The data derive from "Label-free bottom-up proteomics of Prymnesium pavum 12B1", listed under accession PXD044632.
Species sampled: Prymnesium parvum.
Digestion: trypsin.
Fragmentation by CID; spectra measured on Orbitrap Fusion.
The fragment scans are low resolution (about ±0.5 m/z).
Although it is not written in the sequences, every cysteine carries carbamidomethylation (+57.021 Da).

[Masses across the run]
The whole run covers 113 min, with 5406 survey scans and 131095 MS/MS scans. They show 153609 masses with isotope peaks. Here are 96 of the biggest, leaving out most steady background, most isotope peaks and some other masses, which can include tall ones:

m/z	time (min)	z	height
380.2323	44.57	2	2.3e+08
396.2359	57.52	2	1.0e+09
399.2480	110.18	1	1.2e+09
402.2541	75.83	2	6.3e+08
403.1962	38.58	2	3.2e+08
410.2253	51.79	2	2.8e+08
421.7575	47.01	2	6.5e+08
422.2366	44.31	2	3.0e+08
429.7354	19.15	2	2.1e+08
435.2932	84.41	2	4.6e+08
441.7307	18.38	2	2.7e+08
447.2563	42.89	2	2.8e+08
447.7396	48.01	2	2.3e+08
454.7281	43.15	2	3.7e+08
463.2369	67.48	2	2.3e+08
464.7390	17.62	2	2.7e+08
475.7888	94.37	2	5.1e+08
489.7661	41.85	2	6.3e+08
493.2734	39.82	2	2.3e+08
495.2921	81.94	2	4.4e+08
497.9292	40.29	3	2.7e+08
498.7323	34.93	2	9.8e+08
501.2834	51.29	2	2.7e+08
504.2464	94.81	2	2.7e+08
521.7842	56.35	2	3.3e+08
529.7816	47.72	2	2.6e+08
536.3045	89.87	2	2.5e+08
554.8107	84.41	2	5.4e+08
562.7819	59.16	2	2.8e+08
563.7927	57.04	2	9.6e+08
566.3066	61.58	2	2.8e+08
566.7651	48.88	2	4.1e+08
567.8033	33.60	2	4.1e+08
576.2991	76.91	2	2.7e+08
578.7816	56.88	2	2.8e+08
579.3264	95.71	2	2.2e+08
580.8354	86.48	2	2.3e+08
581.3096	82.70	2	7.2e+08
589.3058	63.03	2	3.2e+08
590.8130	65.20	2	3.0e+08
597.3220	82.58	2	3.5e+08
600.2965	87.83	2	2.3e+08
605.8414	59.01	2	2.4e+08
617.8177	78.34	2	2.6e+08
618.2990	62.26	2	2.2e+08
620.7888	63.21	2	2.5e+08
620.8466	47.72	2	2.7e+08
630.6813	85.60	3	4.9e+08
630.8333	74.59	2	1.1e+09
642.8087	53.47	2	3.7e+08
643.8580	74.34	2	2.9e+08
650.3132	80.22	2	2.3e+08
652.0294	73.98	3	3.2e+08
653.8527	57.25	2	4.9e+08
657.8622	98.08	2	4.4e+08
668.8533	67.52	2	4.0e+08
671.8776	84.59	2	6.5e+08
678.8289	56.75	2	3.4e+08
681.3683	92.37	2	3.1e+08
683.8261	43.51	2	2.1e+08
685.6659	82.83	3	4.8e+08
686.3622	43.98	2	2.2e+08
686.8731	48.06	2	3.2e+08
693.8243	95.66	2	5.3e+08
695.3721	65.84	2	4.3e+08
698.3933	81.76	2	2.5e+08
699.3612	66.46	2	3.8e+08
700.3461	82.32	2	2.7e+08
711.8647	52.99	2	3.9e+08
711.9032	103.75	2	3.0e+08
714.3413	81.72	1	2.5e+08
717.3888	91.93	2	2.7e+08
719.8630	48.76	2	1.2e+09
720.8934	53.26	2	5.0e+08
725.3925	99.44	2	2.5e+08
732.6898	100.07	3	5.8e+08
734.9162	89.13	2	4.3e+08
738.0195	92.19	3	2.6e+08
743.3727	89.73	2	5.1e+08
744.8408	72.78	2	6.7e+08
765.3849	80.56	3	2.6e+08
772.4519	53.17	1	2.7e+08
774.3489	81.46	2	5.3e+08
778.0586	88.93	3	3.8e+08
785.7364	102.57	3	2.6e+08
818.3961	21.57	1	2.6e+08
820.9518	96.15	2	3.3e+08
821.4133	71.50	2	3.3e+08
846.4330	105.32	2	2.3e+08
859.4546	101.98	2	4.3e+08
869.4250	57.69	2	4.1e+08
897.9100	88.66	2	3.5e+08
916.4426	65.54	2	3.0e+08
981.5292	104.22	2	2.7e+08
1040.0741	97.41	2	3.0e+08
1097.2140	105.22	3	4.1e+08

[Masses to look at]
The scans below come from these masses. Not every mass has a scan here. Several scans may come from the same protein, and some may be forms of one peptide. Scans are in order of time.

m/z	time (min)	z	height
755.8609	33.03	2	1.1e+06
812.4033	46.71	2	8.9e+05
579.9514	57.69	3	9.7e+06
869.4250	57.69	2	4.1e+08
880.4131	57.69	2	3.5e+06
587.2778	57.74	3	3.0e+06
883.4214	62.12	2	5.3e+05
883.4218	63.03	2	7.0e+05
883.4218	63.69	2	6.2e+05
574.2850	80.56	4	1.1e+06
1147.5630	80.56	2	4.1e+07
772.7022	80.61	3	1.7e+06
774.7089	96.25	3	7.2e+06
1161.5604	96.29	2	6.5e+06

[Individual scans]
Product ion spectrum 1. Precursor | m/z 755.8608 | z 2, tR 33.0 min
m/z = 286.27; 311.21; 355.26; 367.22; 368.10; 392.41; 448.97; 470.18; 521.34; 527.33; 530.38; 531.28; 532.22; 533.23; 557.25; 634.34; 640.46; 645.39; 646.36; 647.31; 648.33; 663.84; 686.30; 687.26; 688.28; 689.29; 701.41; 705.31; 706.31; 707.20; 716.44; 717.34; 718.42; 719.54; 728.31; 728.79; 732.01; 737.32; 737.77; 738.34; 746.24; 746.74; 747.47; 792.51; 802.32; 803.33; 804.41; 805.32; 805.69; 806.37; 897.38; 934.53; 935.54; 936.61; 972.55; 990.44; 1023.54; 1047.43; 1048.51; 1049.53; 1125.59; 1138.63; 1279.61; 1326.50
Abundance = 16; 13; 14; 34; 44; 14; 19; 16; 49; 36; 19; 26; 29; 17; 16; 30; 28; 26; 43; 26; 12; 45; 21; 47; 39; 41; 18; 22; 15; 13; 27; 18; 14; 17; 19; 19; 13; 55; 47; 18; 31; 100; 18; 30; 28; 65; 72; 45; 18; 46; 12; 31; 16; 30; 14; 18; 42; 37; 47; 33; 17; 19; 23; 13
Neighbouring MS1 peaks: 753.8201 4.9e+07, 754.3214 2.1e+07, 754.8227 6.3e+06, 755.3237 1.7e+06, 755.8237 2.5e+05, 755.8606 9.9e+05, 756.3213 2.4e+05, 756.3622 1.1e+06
First choice: IATSDSGSSAIESGTK
Match probability: 0.99
Next best: none found
From: Uncharacterized protein (AB1Y20_017967, A0AB34JM48)
Peak identities:
392.41 → y(4)
521.34 → y(5)
634.34 → y(6)
705.31 → y(7)
792.51 → y(8)
936.61 → y(10)
1023.54 → y(11)
1138.63 → y(12)
663.84 → y(14)++
286.27 → b(3)
806.37 → b(9)
990.44 → b(11)
355.26 → b(4)-H2O
470.18 → b(5)-H2O
557.25 → b(6)-H2O
701.41 → b(8)-H2O
972.55 → b(11)-H2O
746.74 → parent-H2O++

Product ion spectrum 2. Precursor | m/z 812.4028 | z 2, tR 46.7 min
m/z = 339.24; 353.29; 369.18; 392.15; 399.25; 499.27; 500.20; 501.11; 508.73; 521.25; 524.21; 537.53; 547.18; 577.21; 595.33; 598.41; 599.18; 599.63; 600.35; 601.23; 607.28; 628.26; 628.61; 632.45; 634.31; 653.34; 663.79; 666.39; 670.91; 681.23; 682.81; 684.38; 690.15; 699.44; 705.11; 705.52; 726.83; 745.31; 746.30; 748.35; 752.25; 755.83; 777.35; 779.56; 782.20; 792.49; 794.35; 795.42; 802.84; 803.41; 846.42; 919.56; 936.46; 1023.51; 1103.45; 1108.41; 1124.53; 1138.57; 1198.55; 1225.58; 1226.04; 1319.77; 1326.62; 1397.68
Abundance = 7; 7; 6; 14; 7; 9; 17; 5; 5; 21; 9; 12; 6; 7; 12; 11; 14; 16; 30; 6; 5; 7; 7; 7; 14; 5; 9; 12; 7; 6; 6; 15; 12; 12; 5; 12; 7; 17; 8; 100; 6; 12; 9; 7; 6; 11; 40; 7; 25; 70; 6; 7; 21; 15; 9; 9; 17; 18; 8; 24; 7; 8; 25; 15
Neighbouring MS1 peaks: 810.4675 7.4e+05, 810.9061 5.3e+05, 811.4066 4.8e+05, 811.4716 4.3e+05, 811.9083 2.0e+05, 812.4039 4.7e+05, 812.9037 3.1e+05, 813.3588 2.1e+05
Relative to scan 1, this peptide measures about 113.08 Da heavier. The peaks in common include scan 1's y(5), y(6), y(7), y(8), y(10), y(11), y(12) and y(14)++. Shifted by that mass: that scan's b(3) to 399.25 (b(4) here), b(11) to 1103.45 (b(12) here).
First choice: LIATSDSGSSAIESGTK
Match probability: 0.99
Next best: none found
From: Uncharacterized protein (AB1Y20_017967, A0AB34JM48)
Peak identities:
392.15 → y(4)
521.25 → y(5)
634.31 → y(6)
705.52 → y(7)
792.49 → y(8)
936.46 → y(10)
1023.51 → y(11)
1138.57 → y(12)
1225.58 → y(13)
1326.62 → y(14)
663.79 → y(14)++
1397.68 → y(15)
699.44 → y(15)++
755.83 → y(16)++
399.25 → b(4)
745.31 → b(8)
1103.45 → b(12)
1319.77 → b(14)
803.41 → parent-H2O++
746.30 → b(8) 13C

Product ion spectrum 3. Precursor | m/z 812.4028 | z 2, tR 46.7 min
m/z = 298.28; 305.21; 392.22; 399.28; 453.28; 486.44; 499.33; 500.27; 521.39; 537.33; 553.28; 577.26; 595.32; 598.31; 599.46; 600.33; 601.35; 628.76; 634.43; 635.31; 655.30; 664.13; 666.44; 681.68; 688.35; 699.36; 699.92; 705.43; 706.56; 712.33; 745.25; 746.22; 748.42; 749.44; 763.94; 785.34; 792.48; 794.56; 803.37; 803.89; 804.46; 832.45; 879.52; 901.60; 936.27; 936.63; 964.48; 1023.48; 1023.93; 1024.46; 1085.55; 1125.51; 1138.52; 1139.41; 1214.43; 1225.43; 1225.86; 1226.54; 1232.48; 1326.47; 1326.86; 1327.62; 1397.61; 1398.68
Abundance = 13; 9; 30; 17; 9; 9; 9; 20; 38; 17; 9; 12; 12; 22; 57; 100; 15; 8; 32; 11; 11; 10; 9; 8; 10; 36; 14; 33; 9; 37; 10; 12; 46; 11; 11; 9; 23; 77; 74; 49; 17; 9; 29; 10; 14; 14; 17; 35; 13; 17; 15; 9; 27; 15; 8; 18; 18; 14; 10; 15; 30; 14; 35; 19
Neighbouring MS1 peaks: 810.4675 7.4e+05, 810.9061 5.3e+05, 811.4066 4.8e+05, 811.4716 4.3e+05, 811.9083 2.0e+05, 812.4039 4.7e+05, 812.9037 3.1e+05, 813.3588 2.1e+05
Same precursor as scan 2 and at about the same time. The peaks in common include that scan's y(10), y(11), y(12), y(13), y(14), y(14)++, y(15) and y(15)++.
First choice: LIATSDSGSSAIESGTK
Match probability: 0.99
Next best: none found
From: Uncharacterized protein (AB1Y20_017967, A0AB34JM48)
Peak identities:
305.21 → y(3)
392.22 → y(4)
521.39 → y(5)
634.43 → y(6)
705.43 → y(7)
792.48 → y(8)
879.52 → y(9)
936.63 → y(10)
1023.48 → y(11)
1138.52 → y(12)
1225.43 → y(13)
1326.86 → y(14)
664.13 → y(14)++
1397.61 → y(15)
699.36 → y(15)++
298.28 → b(3)
399.28 → b(4)
486.44 → b(5)
688.35 → b(7)
745.25 → b(8)
832.45 → b(9)
1232.48 → b(13)
901.60 → b(10)-H2O
1085.55 → b(12)-H2O
1214.43 → b(13)-H2O
803.37 → parent-H2O++
635.31 → y(6) 13C
706.56 → y(7) 13C
1139.41 → y(12) 13C
1398.68 → y(15) 13C

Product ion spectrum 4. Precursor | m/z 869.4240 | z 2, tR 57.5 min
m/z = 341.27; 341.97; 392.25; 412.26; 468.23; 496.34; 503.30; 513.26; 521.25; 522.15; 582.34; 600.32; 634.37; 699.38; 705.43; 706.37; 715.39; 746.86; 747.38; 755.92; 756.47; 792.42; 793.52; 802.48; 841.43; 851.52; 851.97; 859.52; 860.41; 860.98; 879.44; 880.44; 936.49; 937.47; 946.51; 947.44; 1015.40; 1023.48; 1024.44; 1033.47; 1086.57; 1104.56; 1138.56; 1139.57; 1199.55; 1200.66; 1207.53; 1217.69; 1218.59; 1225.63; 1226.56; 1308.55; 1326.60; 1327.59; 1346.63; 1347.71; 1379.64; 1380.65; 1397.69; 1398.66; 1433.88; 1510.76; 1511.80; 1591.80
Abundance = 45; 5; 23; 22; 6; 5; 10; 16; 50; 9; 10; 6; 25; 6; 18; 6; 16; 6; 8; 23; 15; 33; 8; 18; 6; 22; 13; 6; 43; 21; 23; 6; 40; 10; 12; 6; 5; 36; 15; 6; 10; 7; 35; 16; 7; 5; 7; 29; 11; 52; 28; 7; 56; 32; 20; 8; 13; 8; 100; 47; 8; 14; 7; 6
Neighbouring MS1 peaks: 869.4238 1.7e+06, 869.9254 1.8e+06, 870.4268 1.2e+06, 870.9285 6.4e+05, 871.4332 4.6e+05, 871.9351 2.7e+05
Compared with scan 2, this peptide measures about 114.04 Da heavier. Shared peaks include that scan's y(10), y(11), y(12), y(13), y(14), y(15), y(15)++ and y(16)++. Moved by the same mass: scan 2's b(4) to 513.26 (b(5) here), b(8) to 859.52 (b(9) here), b(12) to 1217.69 (b(13) here).
First choice: NLIATSDSGSSAIESGTK
Match probability: 0.99
Next best: none found
From: Uncharacterized protein (AB1Y20_017967, A0AB34JM48)
Peak identities:
392.25 → y(4)
521.25 → y(5)
634.37 → y(6)
705.43 → y(7)
792.42 → y(8)
879.44 → y(9)
936.49 → y(10)
1023.48 → y(11)
1138.56 → y(12)
1225.63 → y(13)
1326.60 → y(14)
1397.69 → y(15)
699.38 → y(15)++
1510.76 → y(16)
755.92 → y(16)++
341.27 → b(3)
412.26 → b(4)
513.26 → b(5)
600.32 → b(6)
715.39 → b(7)
802.48 → b(8)
859.52 → b(9)
946.51 → b(10)
1033.47 → b(11)
1104.56 → b(12)
1217.69 → b(13)
1346.63 → b(14)
1591.80 → b(17)
1207.53 → y(13)-H2O
1308.55 → y(14)-H2O
1379.64 → y(15)-H2O
746.86 → y(16)-H2O++
496.34 → b(5)-NH3
582.34 → b(6)-H2O
841.43 → b(9)-H2O
1015.40 → b(11)-H2O
1086.57 → b(12)-H2O
1199.55 → b(13)-H2O
503.30 → y(5)-H2O or y(11)-H2O++
860.41 → parent-H2O++
522.15 → y(5) 13C
706.37 → y(7) 13C
793.52 → y(8) 13C
880.44 → y(9) 13C
937.47 → y(10) 13C
947.44 → b(10) 13C
1024.44 → y(11) 13C
1139.57 → y(12) 13C
1218.59 → b(13) 13C
1226.56 → y(13) 13C
1327.59 → y(14) 13C
1347.71 → b(14) 13C
1398.66 → y(15) 13C
1511.80 → y(16) 13C

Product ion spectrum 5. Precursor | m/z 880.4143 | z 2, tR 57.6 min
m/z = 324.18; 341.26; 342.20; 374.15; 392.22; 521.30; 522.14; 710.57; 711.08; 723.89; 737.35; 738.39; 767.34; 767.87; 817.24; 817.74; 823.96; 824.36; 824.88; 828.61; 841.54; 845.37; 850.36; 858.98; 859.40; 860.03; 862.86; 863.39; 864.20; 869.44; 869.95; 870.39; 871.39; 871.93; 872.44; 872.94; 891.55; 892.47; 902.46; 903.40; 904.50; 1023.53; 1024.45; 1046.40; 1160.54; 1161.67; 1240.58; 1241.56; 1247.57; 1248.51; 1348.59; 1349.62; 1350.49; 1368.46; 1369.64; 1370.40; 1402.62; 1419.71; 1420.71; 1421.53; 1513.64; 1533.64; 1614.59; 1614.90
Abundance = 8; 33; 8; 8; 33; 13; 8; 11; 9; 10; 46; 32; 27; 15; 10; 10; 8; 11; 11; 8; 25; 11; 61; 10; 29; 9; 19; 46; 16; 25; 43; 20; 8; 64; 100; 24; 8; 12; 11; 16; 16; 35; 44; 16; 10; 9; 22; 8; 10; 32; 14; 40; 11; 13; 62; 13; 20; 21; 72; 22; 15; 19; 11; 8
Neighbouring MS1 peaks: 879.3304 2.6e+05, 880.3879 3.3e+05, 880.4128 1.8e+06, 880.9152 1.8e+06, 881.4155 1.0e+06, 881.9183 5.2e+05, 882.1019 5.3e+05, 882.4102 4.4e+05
Against scan 4, this peptide measures about 21.98 Da heavier. The peaks in common include scan 4's b(3), y(4), y(5) and y(11). Shifted by that mass: scan 4's b(7) to 737.35, b(8) to 824.36, y(12) to 1160.54, y(13) to 1247.57, y(14) to 1348.59.
First choice: NLIATSDSGSSAIESGTK + a sodium ion in place of a proton (+21.982 Da) (site open)
Match probability: 0.90
Next best: none found
From: Uncharacterized protein (AB1Y20_017967, A0AB34JM48)
Peak identities:
392.22 → y(4)
521.30 → y(5)
1023.53 → y(11)
1160.54 → y(12)
1247.57 → y(13)
1348.59 → y(14)
1419.71 → y(15)
710.57 → y(15)++
767.34 → y(16)++
341.26 → b(3)
737.35 → b(7)
824.36 → b(8)
374.15 → y(4)-H2O
1402.62 → y(15)-NH3
324.18 → b(3)-NH3
863.39 → b(9)-H2O
864.20 → b(9)-H2O 13C
1161.67 → y(12) 13C

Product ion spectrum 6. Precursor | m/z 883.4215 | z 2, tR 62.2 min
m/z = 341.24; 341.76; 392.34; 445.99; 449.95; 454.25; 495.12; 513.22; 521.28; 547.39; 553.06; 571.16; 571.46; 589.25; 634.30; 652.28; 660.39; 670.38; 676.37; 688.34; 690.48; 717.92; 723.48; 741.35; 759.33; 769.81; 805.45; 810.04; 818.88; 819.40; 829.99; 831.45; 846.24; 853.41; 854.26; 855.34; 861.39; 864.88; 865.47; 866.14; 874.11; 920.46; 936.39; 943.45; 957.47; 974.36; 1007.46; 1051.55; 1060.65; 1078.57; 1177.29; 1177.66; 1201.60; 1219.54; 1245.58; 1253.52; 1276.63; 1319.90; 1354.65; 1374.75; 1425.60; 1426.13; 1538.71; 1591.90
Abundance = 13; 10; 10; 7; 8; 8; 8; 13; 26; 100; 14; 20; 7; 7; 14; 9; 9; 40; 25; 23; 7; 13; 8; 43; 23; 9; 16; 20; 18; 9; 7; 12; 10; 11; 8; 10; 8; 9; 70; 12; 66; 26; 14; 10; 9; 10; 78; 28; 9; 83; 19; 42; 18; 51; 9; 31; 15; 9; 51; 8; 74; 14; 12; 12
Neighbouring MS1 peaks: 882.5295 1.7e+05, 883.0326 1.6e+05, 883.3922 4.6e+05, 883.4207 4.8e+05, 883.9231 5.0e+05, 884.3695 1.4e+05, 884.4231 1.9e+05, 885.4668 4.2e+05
Compared with scan 4, the neutral mass is about 28.00 Da heavier. The peaks in common include scan 4's b(3), b(5), y(4), y(5), y(6) and y(10). Moved by the same mass: scan 4's b(10) to 974.36, b(13) to 1245.58, b(14) to 1374.75, y(11) to 1051.55, y(13) to 1253.52.
First choice: NLIATSDS(fo)GSSAIESGTK
Match probability: 0.80
Next best: NLIATS(fo)DSGSSAIESGTK - 0.05
The peaks do not settle the modification site.
From: Uncharacterized protein (AB1Y20_017967, A0AB34JM48)
Peak identities for the leading candidate:
392.34 → y(4)
521.28 → y(5)
634.30 → y(6)
936.39 → y(10)
1051.55 → y(11)
1253.52 → y(13)
1354.65 → y(14)
1425.60 → y(15)
1538.71 → y(16)
769.81 → y(16)++
341.24 → b(3)
513.22 → b(5)
974.36 → b(10)
1245.58 → b(13)
1374.75 → b(14)
688.34 → y(7)-NH3
861.39 → y(9)-H2O
957.47 → b(10)-NH3
874.11 → parent-H2O++

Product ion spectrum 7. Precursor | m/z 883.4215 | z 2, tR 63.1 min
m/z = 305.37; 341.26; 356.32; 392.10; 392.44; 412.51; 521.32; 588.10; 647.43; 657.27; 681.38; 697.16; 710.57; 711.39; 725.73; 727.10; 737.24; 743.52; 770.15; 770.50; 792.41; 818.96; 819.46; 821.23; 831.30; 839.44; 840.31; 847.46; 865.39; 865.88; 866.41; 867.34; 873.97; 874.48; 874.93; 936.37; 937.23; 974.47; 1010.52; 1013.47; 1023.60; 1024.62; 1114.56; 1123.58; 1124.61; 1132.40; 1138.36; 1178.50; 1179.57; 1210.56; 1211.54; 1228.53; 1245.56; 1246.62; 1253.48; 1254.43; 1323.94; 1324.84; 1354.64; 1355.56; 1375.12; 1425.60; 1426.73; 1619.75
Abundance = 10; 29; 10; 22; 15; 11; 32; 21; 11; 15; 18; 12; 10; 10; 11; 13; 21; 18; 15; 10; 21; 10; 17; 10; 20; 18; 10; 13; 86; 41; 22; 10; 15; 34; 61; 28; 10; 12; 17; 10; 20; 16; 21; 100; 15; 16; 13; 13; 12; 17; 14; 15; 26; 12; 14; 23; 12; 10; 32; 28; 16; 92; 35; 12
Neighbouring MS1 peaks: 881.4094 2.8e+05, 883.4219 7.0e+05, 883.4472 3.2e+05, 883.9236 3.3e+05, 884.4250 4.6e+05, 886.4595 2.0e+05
Relative to scan 4, the neutral mass is about 28.00 Da heavier. The peaks in common include scan 4's b(3), b(4), y(4), y(5), y(8), y(10), y(11) and y(12). Shifted by that mass: that scan's b(7) to 743.52, b(10) to 974.47, b(12) to 1132.40, b(13) to 1245.56, b(17) to 1619.75.
First choice: NLIATS(fo)DSGSSAIESGTK
Match probability: 0.85
Next best: another sequence or form - 0.15
From: Uncharacterized protein (AB1Y20_017967, A0AB34JM48)
Peak identities:
305.37 → y(3)
392.10 → y(4)
521.32 → y(5)
792.41 → y(8)
936.37 → y(10)
1023.60 → y(11)
1138.36 → y(12)
1253.48 → y(13)
1354.64 → y(14)
1425.60 → y(15)
770.15 → y(16)++
341.26 → b(3)
412.51 → b(4)
743.52 → b(7)
974.47 → b(10)
1132.40 → b(12)
1245.56 → b(13)
1619.75 → b(17)
1114.56 → b(12)-H2O
1228.53 → b(13)-NH3
874.48 → parent-H2O++
937.23 → y(10) 13C
1024.62 → y(11) 13C
1246.62 → b(13) 13C
1355.56 → y(14) 13C
1426.73 → y(15) 13C

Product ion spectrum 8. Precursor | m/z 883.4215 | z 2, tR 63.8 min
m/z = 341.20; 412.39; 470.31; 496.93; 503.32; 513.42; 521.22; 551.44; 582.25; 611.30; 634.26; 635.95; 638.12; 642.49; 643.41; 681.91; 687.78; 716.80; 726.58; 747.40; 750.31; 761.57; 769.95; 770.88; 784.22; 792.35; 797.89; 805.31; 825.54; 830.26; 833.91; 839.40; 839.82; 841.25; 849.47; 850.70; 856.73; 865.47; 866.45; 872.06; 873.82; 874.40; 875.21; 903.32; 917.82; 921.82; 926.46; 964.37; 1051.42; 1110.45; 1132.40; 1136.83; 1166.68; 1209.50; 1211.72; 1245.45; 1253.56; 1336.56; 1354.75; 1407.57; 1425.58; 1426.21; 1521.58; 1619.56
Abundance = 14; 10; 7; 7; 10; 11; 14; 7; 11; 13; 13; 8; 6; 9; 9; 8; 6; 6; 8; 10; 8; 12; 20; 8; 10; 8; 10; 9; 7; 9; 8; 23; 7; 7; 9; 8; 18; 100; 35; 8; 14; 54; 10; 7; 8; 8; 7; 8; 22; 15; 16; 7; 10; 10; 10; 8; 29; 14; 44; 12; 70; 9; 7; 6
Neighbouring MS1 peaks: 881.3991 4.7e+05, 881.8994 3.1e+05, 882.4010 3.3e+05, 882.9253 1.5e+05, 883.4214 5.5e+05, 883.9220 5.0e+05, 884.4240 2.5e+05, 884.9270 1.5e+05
The same precursor as scan 7. A modification may sit on another residue here, which would move the fragments between the two sites. Shared peaks include that scan's b(13), b(17), y(5), y(8), y(13), y(14), y(15) and y(16)++.
First choice: NLIATSDSGS(fo)SAIESGTK
Match probability: 0.75
Next best: NLIATSDSGSS(fo)AIESGTK - 0.10; NLIATSDS(fo)GSSAIESGTK - 0.05
The peaks do not settle the modification site.
From: Uncharacterized protein (AB1Y20_017967, A0AB34JM48)
Peak identities for the leading candidate:
521.22 → y(5)
634.26 → y(6)
792.35 → y(8)
964.37 → y(10)
1051.42 → y(11)
1166.68 → y(12)
1253.56 → y(13)
1354.75 → y(14)
1425.58 → y(15)
769.95 → y(16)++
341.20 → b(3)
412.39 → b(4)
513.42 → b(5)
1132.40 → b(12)
1245.45 → b(13)
1619.56 → b(17)
503.32 → y(5)-H2O
1336.56 → y(14)-H2O
1407.57 → y(15)-H2O
1521.58 → y(16)-NH3
582.25 → b(6)-H2O
784.22 → b(8)-H2O
841.25 → b(9)-H2O
874.40 → parent-H2O++

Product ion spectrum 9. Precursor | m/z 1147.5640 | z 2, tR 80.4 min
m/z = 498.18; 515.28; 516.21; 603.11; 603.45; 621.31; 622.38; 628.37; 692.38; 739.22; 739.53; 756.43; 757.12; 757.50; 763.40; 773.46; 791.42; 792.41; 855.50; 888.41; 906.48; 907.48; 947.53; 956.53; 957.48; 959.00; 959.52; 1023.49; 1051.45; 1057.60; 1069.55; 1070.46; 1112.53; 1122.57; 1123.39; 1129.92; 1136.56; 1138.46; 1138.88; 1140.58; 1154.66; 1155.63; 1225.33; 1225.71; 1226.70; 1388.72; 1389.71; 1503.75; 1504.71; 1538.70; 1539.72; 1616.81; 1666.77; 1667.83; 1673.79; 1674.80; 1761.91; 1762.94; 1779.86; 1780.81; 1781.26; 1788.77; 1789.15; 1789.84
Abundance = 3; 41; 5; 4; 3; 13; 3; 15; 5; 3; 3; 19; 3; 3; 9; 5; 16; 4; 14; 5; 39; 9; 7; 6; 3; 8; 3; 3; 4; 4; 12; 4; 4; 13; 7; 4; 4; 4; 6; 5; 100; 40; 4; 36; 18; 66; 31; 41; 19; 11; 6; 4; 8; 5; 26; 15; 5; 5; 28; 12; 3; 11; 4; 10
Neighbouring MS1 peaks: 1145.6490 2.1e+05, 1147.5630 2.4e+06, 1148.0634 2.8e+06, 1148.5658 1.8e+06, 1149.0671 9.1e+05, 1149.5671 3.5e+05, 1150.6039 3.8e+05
First choice: FTEKDGIDYAPTTVQLPGGER
Match probability: 0.99
Next best: none found
From: Uncharacterized protein (AB1Y20_017967, A0AB34JM48)
Peak identities:
515.28 → y(5)
628.37 → y(6)
756.43 → y(7)
855.50 → y(8)
956.53 → y(9)
1057.60 → y(10)
1154.66 → y(11)
1225.71 → y(12)
1388.72 → y(13)
1503.75 → y(14)
1616.81 → y(15)
1673.79 → y(16)
1788.77 → y(17)
959.00 → y(18)++
1023.49 → y(19)++
621.31 → b(5)
791.42 → b(7)
906.48 → b(8)
1069.55 → b(9)
1140.58 → b(10)
1538.70 → b(14)
1666.77 → b(15)
1779.86 → b(16)
498.18 → y(5)-NH3
739.53 → y(7)-NH3
1136.56 → y(11)-H2O
603.45 → b(5)-H2O
773.46 → b(7)-H2O
888.41 → b(8)-H2O
1051.45 → b(9)-H2O
1122.57 → b(10)-H2O
1761.91 → b(16)-H2O
763.40 → a(7)
1112.53 → a(10)
516.21 → y(5) 13C
622.38 → b(5) 13C
792.41 → b(7) 13C
907.48 → b(8) 13C
957.48 → y(9) 13C
1070.46 → b(9) 13C
1123.39 → b(10)-H2O 13C
1155.63 → y(11) 13C
1226.70 → y(12) 13C
1389.71 → y(13) 13C
1504.71 → y(14) 13C
1539.72 → b(14) 13C
1667.83 → b(15) 13C
1674.80 → y(16) 13C
1780.81 → b(16) 13C

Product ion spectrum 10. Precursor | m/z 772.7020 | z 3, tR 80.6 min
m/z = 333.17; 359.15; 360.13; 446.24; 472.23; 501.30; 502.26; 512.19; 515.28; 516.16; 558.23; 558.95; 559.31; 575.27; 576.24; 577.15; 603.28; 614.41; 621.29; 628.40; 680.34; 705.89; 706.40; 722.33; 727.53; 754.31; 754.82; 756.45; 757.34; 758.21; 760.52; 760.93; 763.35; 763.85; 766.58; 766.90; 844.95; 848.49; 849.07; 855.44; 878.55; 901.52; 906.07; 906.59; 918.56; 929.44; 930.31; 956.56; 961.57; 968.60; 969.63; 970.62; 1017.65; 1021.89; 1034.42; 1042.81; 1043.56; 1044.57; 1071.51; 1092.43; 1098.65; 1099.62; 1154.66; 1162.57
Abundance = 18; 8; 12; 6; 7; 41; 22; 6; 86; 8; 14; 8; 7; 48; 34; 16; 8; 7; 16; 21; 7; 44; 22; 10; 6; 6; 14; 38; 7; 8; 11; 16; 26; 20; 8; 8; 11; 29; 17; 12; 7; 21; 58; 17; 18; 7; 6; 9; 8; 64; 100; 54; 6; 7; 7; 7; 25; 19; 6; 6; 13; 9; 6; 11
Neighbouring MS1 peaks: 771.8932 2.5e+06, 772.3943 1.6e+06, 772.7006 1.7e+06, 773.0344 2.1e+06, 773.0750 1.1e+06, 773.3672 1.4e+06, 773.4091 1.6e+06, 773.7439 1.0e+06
First choice: no confident match

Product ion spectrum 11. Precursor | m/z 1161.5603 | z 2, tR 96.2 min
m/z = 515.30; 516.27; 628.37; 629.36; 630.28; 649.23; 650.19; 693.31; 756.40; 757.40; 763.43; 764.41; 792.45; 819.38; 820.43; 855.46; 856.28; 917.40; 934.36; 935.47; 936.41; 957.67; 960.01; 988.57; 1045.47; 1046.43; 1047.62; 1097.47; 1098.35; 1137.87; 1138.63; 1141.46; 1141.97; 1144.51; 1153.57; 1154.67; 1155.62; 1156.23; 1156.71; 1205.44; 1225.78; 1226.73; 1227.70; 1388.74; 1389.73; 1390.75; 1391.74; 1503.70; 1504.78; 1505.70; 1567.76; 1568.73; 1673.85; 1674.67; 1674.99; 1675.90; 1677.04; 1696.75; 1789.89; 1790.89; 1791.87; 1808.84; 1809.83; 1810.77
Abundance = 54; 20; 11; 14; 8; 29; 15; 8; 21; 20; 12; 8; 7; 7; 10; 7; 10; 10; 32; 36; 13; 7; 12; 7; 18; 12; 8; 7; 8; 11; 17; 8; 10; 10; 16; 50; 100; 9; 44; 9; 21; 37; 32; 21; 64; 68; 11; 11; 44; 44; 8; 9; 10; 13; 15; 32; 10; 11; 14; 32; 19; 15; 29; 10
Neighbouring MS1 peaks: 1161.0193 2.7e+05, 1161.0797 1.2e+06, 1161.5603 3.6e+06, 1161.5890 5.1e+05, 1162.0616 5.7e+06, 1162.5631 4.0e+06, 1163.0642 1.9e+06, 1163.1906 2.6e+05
First choice: (fo)-FTEKDGIDYAPTTVQLPGGER
Match probability: 0.35
Next best: another sequence or form - 0.65
From: Uncharacterized protein (AB1Y20_017967, A0AB34JM48), if the peptide is right
Peak identities:
515.30 → y(5)
628.37 → y(6)
756.40 → y(7)
855.46 → y(8)
1154.67 → y(11)
1225.78 → y(12)
1388.74 → y(13)
1503.70 → y(14)
1673.85 → y(16)
649.23 → b(5)
819.38 → b(7)
934.36 → b(8)
1097.47 → b(9)
917.40 → b(8)-NH3
1789.89 → b(16)-H2O
1790.89 → b(16)-NH3
650.19 → b(5) 13C
1791.87 → b(16)-NH3 13C

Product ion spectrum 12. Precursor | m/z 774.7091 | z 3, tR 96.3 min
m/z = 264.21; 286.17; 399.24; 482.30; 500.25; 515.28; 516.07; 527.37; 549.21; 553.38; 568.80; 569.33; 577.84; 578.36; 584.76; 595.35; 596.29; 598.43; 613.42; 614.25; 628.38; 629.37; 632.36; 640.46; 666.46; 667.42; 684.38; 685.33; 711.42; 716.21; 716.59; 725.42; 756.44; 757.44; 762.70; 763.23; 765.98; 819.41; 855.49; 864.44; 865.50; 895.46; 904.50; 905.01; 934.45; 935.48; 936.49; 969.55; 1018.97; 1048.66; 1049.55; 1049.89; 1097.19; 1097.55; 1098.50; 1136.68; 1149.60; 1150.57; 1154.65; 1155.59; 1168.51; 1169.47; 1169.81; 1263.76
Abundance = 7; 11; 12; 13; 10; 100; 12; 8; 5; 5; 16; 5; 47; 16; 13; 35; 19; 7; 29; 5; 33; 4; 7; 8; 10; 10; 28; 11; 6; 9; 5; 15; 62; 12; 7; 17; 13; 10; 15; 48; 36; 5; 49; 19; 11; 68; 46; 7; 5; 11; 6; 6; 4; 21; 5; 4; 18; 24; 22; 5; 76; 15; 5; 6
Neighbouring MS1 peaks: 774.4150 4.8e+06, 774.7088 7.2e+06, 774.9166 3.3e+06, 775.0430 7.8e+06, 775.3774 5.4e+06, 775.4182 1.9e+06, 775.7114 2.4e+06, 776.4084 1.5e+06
First choice: (fo)-FTEKDGIDYAPTTVQLPGGER
Match probability: 0.35
Next best: another sequence or form - 0.65
From: Uncharacterized protein (AB1Y20_017967, A0AB34JM48), if the peptide is right
Peak identities:
515.28 → y(5)
628.38 → y(6)
756.44 → y(7)
855.49 → y(8)
1154.65 → y(11)
577.84 → y(11)++
613.42 → y(12)++
819.41 → b(7)
934.45 → b(8)
1097.55 → b(9)
549.21 → b(9)++
1168.51 → b(10)
584.76 → b(10)++
904.50 → b(16)++
286.17 → y(2)-H2O
1136.68 → y(11)-H2O
568.80 → y(11)-H2O++
632.36 → b(5)-NH3
1150.57 → b(10)-H2O
725.42 → b(13)-H2O++
629.37 → y(6) 13C
757.44 → y(7) 13C
1098.50 → b(9) 13C
1155.59 → y(11) 13C
1169.47 → b(10) 13C

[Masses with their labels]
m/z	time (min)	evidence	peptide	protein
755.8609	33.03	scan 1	IATSDSGSSAIESGTK	Uncharacterized protein (A0AB34JM48)
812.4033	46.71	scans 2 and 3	LIATSDSGSSAIESGTK	Uncharacterized protein (A0AB34JM48)
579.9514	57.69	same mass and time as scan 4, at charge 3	NLIATSDSGSSAIESGTK	Uncharacterized protein (A0AB34JM48)
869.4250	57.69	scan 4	NLIATSDSGSSAIESGTK	Uncharacterized protein (A0AB34JM48)
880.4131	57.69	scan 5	NLIATSDSGSSAIESGTK with a sodium ion in place of a proton (+21.982 Da) (unlocalised)	Uncharacterized protein (A0AB34JM48)
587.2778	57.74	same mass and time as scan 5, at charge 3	NLIATSDSGSSAIESGTK plus a sodium ion in place of a proton (+21.982 Da), site not determined	Uncharacterized protein (A0AB34JM48)
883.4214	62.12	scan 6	NLIATSDS(fo)GSSAIESGTK (site uncertain)	Uncharacterized protein (A0AB34JM48)
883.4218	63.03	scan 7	NLIATS(fo)DSGSSAIESGTK	Uncharacterized protein (A0AB34JM48)
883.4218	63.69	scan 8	NLIATSDSGS(fo)SAIESGTK (site uncertain)	Uncharacterized protein (A0AB34JM48)
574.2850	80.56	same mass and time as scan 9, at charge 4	FTEKDGIDYAPTTVQLPGGER	Uncharacterized protein (A0AB34JM48)
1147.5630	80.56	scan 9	FTEKDGIDYAPTTVQLPGGER	Uncharacterized protein (A0AB34JM48)
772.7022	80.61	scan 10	unknown	-
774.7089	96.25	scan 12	(fo)-FTEKDGIDYAPTTVQLPGGER (only a guess)	Uncharacterized protein (A0AB34JM48), if the peptide is right
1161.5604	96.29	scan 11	(fo)-FTEKDGIDYAPTTVQLPGGER (only a guess)	Uncharacterized protein (A0AB34JM48), if the peptide is right

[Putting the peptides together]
- Scans 1, 2, 3, 4, 5, 6, 7, 8 and 9: 4 peptides of Uncharacterized protein (AB1Y20_017967, A0AB34JM48). These scans cover residues 158-178 and 187-204 of its 312 residues. Scans 11 and 12 may belong here too.